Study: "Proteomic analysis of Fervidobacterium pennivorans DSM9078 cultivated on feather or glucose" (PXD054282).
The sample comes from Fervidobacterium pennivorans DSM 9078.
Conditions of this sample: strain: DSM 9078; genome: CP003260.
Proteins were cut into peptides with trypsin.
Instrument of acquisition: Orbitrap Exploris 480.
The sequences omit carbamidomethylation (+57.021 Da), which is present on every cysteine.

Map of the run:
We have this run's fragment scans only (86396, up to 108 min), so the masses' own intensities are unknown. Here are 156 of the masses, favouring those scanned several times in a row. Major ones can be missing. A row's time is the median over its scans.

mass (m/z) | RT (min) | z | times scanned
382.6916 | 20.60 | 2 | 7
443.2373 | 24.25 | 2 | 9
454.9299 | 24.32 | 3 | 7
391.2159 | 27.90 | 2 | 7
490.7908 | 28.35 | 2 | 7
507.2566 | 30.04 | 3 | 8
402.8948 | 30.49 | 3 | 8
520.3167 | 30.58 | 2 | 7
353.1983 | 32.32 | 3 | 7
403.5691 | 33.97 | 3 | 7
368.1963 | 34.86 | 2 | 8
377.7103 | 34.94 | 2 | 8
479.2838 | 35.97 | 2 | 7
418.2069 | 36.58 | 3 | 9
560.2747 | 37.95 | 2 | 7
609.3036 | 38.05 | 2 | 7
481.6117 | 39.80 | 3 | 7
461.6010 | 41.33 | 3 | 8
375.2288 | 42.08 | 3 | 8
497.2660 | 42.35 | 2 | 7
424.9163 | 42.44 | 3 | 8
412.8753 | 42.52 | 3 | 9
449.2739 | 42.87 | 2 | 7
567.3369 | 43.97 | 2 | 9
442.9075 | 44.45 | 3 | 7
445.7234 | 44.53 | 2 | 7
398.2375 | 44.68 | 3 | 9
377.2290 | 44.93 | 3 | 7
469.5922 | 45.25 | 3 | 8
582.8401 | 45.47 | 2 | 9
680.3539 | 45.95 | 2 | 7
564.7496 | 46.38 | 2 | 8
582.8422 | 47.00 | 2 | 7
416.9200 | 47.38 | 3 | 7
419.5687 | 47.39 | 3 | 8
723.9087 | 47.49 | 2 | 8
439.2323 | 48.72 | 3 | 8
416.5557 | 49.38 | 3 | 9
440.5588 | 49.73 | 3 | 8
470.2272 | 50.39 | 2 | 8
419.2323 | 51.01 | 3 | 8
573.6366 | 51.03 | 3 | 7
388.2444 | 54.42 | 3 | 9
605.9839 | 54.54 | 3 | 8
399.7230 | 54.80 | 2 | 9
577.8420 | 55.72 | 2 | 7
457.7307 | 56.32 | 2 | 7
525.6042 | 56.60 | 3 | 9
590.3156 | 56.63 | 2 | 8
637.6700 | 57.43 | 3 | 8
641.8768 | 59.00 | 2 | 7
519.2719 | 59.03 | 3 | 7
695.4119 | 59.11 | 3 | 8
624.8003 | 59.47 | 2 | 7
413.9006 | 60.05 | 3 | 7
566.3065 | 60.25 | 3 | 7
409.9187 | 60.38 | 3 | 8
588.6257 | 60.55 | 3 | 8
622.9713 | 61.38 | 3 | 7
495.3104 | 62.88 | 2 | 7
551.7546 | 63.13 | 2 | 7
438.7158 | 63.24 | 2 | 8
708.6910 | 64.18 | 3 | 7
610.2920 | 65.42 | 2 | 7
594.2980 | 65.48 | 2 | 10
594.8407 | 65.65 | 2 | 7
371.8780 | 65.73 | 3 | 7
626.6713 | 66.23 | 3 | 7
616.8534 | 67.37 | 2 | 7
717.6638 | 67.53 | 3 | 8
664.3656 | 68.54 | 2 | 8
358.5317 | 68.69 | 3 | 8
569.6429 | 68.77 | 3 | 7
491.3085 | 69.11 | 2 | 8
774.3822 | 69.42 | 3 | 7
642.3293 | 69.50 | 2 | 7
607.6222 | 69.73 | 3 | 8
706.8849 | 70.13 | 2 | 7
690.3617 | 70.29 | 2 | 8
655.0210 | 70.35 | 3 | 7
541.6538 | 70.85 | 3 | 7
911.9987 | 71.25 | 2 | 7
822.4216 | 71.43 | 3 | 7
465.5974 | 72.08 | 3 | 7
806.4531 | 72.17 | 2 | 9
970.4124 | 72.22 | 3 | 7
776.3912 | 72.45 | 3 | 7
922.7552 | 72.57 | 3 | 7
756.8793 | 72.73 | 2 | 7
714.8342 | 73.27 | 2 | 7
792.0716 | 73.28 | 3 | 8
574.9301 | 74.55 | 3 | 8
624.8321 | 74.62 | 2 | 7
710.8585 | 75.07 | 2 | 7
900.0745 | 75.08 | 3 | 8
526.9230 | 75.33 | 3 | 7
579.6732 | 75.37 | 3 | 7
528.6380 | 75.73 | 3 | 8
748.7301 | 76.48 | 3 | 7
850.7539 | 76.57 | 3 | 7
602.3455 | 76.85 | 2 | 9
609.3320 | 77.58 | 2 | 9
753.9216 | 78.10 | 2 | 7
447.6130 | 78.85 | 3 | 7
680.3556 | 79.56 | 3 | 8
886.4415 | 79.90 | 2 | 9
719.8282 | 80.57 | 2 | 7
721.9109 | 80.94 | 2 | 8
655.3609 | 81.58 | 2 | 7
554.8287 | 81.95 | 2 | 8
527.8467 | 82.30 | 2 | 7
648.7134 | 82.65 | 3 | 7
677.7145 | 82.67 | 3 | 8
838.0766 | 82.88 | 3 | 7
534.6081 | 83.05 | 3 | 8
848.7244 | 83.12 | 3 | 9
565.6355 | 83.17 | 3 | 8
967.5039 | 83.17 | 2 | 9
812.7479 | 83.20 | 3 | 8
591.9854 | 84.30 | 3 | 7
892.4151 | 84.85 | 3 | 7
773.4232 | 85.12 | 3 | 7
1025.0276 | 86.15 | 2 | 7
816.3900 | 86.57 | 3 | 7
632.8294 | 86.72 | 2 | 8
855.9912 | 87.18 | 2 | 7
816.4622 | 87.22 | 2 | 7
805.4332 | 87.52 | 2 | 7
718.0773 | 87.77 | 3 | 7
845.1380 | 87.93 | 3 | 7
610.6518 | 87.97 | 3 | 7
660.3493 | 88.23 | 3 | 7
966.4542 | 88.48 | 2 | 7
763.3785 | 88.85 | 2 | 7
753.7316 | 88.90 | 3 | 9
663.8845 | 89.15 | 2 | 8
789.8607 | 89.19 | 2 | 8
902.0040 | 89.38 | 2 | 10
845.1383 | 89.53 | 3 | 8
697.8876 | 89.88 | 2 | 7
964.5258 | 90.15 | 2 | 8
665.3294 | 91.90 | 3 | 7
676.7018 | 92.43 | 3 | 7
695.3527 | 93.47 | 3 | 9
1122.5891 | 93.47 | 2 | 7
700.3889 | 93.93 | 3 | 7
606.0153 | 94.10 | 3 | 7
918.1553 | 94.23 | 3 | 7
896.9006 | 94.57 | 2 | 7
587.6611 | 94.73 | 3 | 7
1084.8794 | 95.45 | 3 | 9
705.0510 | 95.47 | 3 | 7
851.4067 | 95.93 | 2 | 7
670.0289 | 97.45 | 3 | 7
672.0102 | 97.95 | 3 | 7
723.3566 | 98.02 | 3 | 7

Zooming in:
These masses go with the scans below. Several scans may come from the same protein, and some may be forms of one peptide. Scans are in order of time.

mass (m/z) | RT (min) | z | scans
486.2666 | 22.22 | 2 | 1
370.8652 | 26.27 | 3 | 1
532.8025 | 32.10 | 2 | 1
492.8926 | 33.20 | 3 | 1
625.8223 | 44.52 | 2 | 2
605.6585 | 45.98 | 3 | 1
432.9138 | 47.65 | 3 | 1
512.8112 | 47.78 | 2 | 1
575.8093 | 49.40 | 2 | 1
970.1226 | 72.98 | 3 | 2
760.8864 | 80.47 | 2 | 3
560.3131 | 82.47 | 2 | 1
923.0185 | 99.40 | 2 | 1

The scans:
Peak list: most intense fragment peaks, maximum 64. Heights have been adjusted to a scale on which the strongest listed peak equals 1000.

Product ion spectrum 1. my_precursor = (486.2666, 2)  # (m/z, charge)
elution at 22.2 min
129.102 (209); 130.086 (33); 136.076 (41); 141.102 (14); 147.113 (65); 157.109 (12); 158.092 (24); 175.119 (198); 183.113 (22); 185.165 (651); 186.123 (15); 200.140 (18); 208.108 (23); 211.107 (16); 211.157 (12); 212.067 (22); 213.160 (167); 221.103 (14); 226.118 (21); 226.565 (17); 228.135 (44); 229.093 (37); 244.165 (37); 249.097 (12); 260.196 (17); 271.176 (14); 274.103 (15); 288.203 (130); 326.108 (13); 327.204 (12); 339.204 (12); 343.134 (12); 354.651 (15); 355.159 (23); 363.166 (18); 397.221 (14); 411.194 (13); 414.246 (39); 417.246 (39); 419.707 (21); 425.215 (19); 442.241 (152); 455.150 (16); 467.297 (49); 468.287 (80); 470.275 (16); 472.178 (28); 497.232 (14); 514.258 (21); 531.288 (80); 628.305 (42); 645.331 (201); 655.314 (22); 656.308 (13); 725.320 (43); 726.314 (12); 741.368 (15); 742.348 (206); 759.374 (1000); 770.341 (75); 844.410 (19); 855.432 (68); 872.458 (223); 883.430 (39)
Putative peptide: VLNNNEIR
Confidence: 99%
Also possible: none close
Protein: Outer membrane protein/protective antigen OMA87 (Ferpe_1009, H9UC75)
Interpreted peaks: {"y1": 175.12, "y2": 288.20, "y3": 417.25, "y4": 531.29, "y5": 645.33, "y6": 759.37, "y7": 872.46, "b2": 213.16, "b3": 327.20, "y1-H2O": 157.11, "y1-NH3": 158.09, "y2-NH3": 271.18, "y4-NH3": 514.26, "y5-NH3": 628.31, "y6-H2O": 741.37, "y6-NH3": 742.35, "y7-NH3": 855.43, "a2": 185.17, "int LN-CO": 200.14, "int LN": 228.14, "int NN": 229.09, "int NNN": 343.13, "int NNNE": 472.18}

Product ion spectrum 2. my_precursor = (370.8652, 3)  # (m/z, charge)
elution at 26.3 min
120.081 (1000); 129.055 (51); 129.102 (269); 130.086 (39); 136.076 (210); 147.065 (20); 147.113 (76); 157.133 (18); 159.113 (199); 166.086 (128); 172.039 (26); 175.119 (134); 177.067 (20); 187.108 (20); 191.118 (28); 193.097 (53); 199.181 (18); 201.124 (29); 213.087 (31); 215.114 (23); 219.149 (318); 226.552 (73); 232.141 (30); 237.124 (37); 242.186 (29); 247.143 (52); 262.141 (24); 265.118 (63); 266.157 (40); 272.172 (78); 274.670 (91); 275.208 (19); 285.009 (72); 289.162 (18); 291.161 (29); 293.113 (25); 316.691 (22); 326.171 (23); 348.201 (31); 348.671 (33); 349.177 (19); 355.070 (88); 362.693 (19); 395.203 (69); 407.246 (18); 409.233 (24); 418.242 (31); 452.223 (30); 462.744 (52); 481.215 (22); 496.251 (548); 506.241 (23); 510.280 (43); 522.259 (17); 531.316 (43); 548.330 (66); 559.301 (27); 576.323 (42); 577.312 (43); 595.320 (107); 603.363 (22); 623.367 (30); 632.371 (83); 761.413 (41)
Putative peptide: SVYETLKDR
Confidence: 99%
Also possible: none close
Protein: Transglutaminase-like superfamily protein (Ferpe_0160, H9U9X0)
Interpreted peaks: {"y1": 175.12, "y3": 418.24, "y4": 531.32, "y5": 632.37, "y5^2": 316.69, "y6": 761.41, "y7^2": 462.74, "b2": 187.11, "a2": 159.11, "immonium Y": 136.08}

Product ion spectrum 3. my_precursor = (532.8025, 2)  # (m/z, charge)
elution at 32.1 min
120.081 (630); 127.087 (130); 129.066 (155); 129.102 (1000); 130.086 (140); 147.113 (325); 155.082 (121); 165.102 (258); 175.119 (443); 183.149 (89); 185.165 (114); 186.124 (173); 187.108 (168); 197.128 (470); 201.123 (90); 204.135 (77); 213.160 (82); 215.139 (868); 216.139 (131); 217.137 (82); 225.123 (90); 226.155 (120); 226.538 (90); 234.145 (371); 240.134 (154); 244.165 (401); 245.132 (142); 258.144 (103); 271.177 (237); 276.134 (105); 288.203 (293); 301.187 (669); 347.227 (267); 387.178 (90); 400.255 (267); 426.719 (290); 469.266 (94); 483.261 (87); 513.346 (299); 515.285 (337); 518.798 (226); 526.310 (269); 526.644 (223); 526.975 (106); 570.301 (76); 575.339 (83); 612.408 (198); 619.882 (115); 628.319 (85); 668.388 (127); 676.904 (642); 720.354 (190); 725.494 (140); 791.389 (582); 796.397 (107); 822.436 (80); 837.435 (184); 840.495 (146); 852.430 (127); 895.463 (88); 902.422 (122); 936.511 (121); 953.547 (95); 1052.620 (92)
Putative peptide: KVVDEFISK
Confidence: 99%
Also possible: none close
Protein: Transglutaminase-like superfamily protein (Ferpe_0160, H9U9X0)
Interpreted peaks: {"y1": 147.11, "y2": 234.15, "y3": 347.23, "y7": 837.44, "y8": 936.51, "y1-H2O": 129.10, "y1-NH3": 130.09, "y6-H2O": 720.35, "immonium F": 120.08}
Looks chimeric with: EINNRKDLVLVGPK (3+), giving y2 244.17, y3 301.19, y4 400.26, y6 612.41, y7 725.49

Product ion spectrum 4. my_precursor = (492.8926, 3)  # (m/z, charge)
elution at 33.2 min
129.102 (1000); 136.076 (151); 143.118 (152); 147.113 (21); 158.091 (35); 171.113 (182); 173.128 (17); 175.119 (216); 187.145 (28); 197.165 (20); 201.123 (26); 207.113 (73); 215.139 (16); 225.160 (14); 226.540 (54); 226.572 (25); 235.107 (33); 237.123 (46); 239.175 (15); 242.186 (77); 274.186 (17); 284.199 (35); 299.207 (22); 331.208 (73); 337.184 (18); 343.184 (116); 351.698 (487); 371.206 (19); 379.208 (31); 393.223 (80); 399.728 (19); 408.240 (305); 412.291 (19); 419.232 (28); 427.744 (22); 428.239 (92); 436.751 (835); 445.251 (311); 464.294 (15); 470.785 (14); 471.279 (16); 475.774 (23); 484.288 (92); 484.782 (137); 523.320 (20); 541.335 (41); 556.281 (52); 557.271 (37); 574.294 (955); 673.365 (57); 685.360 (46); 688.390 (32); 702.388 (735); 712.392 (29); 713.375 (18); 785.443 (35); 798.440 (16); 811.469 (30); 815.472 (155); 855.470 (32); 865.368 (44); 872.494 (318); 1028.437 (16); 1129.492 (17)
Putative peptide: AYITYDESYSHK
Confidence: 90%
Also possible: none close
Protein: Transglutaminase-like superfamily protein (Ferpe_0160, H9U9X0)
Interpreted peaks: {"y1": 147.11, "y3": 371.21, "y7": 865.37, "y8": 1028.44, "y9": 1129.49, "b2": 235.11, "y1-H2O": 129.10, "a2": 207.11, "immonium Y": 136.08}

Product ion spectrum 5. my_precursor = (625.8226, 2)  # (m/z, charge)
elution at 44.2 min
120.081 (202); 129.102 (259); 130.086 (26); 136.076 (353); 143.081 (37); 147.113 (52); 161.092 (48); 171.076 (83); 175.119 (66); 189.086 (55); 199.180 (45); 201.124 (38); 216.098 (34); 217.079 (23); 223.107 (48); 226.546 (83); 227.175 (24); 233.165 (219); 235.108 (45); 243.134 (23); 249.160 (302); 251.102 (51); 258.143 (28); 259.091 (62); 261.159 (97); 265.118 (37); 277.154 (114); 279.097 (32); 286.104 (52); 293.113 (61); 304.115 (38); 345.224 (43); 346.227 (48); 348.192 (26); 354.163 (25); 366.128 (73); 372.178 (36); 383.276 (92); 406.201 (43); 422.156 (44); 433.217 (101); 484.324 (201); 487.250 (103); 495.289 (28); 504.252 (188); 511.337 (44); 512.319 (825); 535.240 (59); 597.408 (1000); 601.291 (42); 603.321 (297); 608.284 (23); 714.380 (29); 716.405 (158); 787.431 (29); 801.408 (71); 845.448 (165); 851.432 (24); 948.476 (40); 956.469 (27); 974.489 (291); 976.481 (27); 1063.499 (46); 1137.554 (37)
Putative peptide: LYEEIVAGNSR
Confidence: 99%
Also possible: none close
Protein: Transglutaminase-like superfamily protein (Ferpe_0160, H9U9X0)
Interpreted peaks: {"y1": 175.12, "y4": 433.22, "y5": 504.25, "y6": 603.32, "y7": 716.41, "y8": 845.45, "y9": 974.49, "y10": 1137.55, "b2": 277.15, "b3": 406.20, "b4": 535.24, "a2": 249.16, "int EEI-H2O": 354.16, "int EEI": 372.18, "int YEE": 422.16, "immonium Y": 136.08}

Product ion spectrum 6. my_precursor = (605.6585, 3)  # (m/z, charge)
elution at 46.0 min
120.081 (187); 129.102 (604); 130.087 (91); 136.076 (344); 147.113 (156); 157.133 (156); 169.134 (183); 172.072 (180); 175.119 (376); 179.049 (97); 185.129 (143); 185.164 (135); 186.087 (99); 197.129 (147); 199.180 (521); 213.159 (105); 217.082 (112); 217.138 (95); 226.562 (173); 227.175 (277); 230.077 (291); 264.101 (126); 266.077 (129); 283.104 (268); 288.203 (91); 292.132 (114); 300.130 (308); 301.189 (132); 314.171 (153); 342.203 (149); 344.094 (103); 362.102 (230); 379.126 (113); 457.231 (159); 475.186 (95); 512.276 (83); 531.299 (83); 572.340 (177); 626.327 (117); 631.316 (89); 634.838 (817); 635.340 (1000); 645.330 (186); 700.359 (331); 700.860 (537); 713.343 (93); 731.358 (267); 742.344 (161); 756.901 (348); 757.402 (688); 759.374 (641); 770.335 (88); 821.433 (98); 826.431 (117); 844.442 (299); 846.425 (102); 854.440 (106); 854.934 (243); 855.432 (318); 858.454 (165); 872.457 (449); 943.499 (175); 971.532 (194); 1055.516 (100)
Relative to scan 1, the neutral mass is about 843.44 Da heavier. Recurring here: that scan's y1, y2, y5, y6 and y7.
Putative peptide: SEEKGTVLVLNNNEIR
Confidence: 99%
Also possible: none close
Protein: Outer membrane protein/protective antigen OMA87 (Ferpe_1009, H9UC75)
Interpreted peaks: {"y1": 175.12, "y2": 288.20, "y5": 645.33, "y6": 759.37, "y7": 872.46, "y8": 971.53, "b2": 217.08, "b7": 731.36, "b8": 844.44, "y6-NH3": 742.34, "y7-H2O": 854.44, "y7-NH3": 855.43, "b7-H2O": 713.34, "b8-H2O": 826.43}

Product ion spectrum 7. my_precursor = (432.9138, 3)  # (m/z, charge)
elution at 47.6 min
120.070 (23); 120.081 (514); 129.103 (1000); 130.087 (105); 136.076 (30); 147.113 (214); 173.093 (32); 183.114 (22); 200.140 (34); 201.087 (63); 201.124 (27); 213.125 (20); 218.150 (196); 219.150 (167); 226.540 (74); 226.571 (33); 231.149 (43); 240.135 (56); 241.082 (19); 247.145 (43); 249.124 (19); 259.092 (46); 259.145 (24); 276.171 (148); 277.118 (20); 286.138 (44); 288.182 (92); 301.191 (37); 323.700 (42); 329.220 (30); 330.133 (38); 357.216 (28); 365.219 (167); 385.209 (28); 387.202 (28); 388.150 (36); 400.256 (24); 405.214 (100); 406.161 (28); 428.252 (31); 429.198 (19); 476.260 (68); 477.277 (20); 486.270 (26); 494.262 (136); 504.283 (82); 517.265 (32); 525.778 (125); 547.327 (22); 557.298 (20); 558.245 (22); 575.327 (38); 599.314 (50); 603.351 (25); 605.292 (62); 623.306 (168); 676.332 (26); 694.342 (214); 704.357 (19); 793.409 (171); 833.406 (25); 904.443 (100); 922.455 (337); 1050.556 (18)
Putative peptide: no confident match
Several fragments fit a peptide of similar m/z: VFKEVAEEFAK (3+), giving y1 147.11, y2 218.15, b2 247.15, y3 365.22, y4 494.26, b4 504.28, b5 603.35, y5 623.31, y6 694.34, y7 793.41, y8 922.46

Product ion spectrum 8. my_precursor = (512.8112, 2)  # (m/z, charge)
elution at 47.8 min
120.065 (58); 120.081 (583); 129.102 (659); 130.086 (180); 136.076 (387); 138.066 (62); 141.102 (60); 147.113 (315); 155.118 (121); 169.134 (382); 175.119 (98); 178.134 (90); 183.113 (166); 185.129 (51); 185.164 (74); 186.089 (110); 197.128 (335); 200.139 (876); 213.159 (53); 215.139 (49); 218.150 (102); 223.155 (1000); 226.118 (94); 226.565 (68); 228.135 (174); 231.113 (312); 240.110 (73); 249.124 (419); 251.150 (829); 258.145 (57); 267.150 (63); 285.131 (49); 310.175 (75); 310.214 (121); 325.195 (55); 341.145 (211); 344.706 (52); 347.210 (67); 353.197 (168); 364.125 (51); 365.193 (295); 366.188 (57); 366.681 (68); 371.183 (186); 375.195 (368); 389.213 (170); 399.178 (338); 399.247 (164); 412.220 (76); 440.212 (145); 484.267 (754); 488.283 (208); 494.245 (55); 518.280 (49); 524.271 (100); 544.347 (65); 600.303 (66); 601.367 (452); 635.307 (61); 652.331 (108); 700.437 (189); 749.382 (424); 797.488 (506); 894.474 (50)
Putative peptide: NLPVIVGNAK
Confidence: 99%
Also possible: none close
Protein: Transglutaminase-like superfamily protein (Ferpe_0160, H9U9X0)
Interpreted peaks: {"y1": 147.11, "y2": 218.15, "y4": 389.21, "y5": 488.28, "y6": 601.37, "y7": 700.44, "y8": 797.49, "y8^2": 399.25, "b2": 228.14, "y1-H2O": 129.10, "y1-NH3": 130.09, "a2": 200.14, "int LPV": 310.21}

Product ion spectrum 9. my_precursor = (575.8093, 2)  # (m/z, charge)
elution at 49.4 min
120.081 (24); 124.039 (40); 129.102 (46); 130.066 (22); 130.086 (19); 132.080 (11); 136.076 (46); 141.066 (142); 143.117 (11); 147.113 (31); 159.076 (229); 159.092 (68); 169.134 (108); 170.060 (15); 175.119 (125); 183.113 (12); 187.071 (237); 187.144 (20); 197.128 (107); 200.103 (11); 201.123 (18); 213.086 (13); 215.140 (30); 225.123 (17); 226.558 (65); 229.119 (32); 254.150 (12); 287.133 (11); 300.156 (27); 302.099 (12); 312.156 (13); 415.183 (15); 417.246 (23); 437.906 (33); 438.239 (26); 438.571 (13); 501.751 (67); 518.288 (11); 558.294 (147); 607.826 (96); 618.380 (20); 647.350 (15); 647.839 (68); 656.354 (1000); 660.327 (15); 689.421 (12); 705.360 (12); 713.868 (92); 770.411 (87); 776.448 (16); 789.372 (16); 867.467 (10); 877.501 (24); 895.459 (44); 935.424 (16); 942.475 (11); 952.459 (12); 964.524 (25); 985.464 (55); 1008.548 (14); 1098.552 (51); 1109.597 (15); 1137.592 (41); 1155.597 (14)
Putative peptide: WSTSAGISTLK
Confidence: 90%
Also possible: none close
Protein: Outer membrane protein/protective antigen OMA87 (Ferpe_1009, H9UC75)
Interpreted peaks: {"y1": 147.11, "y6": 618.38, "y7": 689.42, "y8": 776.45, "y9": 877.50, "y10": 964.52, "y1-H2O": 129.10, "y1-NH3": 130.09, "immonium W": 159.09}
Looks chimeric with: GELDPVIGRENEIER (3+), giving y1 175.12, b2 187.07, b3 300.16, b4 415.18, y3 417.25, y5 660.33, y6 789.37

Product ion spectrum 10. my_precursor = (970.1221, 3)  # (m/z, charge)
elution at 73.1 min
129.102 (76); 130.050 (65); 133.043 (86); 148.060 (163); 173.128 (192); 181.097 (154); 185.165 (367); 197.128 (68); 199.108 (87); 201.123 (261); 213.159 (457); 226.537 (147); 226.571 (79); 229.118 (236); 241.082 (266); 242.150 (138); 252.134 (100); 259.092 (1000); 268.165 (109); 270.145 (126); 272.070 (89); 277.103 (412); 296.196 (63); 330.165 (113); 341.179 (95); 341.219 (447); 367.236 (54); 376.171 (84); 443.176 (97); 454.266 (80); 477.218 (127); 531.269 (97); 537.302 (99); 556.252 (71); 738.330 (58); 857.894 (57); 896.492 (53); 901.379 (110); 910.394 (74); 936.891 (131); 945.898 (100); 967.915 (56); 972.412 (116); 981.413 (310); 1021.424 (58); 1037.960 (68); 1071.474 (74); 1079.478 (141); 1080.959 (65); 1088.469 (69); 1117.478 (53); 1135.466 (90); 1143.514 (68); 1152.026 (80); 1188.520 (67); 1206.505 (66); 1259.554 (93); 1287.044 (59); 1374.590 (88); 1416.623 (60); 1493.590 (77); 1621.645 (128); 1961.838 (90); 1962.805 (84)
Putative peptide: not identified

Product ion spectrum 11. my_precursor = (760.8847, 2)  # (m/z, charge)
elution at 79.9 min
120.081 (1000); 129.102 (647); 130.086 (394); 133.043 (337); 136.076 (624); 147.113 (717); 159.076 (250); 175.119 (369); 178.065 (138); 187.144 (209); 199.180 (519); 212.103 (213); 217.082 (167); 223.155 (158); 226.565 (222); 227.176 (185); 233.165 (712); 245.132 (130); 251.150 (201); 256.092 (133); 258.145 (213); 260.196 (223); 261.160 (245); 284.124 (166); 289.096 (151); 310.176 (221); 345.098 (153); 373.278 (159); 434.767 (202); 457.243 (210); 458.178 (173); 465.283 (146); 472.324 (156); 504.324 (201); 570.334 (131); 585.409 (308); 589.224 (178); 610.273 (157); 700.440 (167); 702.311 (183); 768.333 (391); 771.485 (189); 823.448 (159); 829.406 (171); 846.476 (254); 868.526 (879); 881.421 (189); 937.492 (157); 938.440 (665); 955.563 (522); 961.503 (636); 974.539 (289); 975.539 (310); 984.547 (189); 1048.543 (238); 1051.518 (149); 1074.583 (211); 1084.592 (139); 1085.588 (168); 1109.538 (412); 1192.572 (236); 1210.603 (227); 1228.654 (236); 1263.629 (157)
Putative peptide: TGVCQGYALLFYK isolated at M+1
Confidence: 98%
Also possible: none close
Protein: Transglutaminase-like superfamily protein (Ferpe_0160, H9U9X0)
Interpreted peaks: {"y1": 147.11, "y2": 310.18, "y3": 457.24, "y4": 570.33, "y8": 974.54, "b2": 159.08, "b3": 258.15, "b11": 1210.60, "y1-H2O": 129.10, "y1-NH3": 130.09, "b11-H2O": 1192.57, "immonium F": 120.08, "immonium C(cam)": 133.04, "immonium Y": 136.08, "y8 M+1": 975.54}

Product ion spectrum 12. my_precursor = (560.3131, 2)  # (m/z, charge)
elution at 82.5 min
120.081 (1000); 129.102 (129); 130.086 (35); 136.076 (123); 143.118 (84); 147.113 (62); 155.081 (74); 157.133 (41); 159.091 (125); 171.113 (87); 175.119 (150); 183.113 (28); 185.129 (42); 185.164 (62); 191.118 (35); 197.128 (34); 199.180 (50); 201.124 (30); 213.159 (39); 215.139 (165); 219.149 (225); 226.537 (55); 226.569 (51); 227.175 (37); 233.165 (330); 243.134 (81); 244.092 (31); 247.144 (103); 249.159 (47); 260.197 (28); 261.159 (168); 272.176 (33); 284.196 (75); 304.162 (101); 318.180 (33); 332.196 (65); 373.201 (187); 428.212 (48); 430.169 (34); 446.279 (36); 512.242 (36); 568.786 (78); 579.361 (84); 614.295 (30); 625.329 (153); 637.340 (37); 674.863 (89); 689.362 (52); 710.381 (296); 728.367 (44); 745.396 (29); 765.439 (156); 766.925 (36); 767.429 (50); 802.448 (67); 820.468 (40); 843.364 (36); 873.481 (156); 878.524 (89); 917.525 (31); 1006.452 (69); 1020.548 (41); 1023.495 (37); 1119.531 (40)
Putative peptide: VFAINEWIK
Confidence: 99%
Also possible: none close
Protein: Transglutaminase-like superfamily protein (Ferpe_0160, H9U9X0)
Interpreted peaks: {"y1": 147.11, "y2": 260.20, "y3": 446.28, "y5": 689.36, "y6": 802.45, "y7": 873.48, "y8": 1020.55, "b2": 247.14, "b3": 318.18, "y1-H2O": 129.10, "y1-NH3": 130.09, "a2": 219.15, "int FAI": 332.20, "int AINE": 428.21, "int NEW": 430.17, "immonium F": 120.08, "immonium W": 159.09}

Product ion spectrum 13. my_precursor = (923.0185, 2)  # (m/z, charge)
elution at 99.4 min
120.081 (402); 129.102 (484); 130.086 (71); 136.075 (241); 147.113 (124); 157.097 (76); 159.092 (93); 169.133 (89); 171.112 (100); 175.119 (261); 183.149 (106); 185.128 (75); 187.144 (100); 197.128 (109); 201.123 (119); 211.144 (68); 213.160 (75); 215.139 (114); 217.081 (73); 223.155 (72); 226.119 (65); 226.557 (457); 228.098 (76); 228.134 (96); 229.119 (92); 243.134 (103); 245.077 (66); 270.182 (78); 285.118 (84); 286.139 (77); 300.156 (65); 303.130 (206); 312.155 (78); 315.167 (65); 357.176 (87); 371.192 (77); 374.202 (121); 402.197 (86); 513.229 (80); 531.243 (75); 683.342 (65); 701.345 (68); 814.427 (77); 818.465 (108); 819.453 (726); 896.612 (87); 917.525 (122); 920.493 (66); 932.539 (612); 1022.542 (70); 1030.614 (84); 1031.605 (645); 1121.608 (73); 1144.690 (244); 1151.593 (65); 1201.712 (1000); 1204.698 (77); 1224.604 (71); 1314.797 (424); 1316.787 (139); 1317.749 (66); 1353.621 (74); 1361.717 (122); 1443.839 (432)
Putative peptide: SSAGVELGLVLPMFGLVR
Confidence: 99%
Also possible: none close
Protein: Outer membrane protein/protective antigen OMA87 (Ferpe_1009, H9UC75)
Interpreted peaks: {"y1": 175.12, "y7": 819.45, "y8": 932.54, "y9": 1031.61, "y10": 1144.69, "y11": 1201.71, "y12": 1314.80, "y13": 1443.84, "b4": 303.13, "b5": 402.20, "b6": 531.24, "b8": 701.35, "b9": 814.43, "b3-H2O": 228.10, "b4-H2O": 285.12, "b6-H2O": 513.23, "b8-H2O": 683.34, "a5": 374.20, "int GV-CO": 129.10, "int GV": 157.10, "int LG": 171.11, "int LP-CO": 183.15, "int VE-CO": 201.12, "int LP": 211.14, "int LV": 213.16, "int EL-CO": 215.14, "int AGV": 228.13, "int VE": 229.12, "int EL": 243.13, "int GLV": 270.18, "int GVE": 286.14, "int ELG": 300.16, "int SAGV": 315.17, "int AGVE": 357.18, "immonium F": 120.08}

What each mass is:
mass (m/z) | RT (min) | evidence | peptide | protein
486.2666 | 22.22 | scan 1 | VLNNNEIR | Outer membrane protein/protective antigen OMA87 (H9UC75)
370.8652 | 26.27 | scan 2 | SVYETLKDR | Transglutaminase-like superfamily protein (H9U9X0)
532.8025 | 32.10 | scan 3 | KVVDEFISK | Transglutaminase-like superfamily protein (H9U9X0)
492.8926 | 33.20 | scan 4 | AYITYDESYSHK | Transglutaminase-like superfamily protein (H9U9X0)
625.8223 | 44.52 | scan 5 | LYEEIVAGNSR | Transglutaminase-like superfamily protein (H9U9X0)
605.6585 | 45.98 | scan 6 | SEEKGTVLVLNNNEIR | Outer membrane protein/protective antigen OMA87 (H9UC75)
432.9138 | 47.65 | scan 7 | unknown | -
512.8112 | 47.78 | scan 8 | NLPVIVGNAK | Transglutaminase-like superfamily protein (H9U9X0)
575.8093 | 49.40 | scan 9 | WSTSAGISTLK | Outer membrane protein/protective antigen OMA87 (H9UC75)
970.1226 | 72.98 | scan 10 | unknown | -
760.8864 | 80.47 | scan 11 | TGVCQGYALLFYK isolated at M+1 | Transglutaminase-like superfamily protein (H9U9X0)
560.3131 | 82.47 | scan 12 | VFAINEWIK | Transglutaminase-like superfamily protein (H9U9X0)
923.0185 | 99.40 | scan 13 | SSAGVELGLVLPMFGLVR | Outer membrane protein/protective antigen OMA87 (H9UC75)

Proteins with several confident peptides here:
- Scans 1, 6, 9 and 13: 4 peptides of Outer membrane protein/protective antigen OMA87 (Ferpe_1009, H9UC75). These scans cover residues 520-530, 649-664 and 694-711 of its 736 residues.
- Scans 2, 3, 4, 5, 8, 11 and 12: 7 peptides of Transglutaminase-like superfamily protein (Ferpe_0160, H9U9X0). These scans cover residues 128-146, 152-194 and 281-291 of its 383 residues.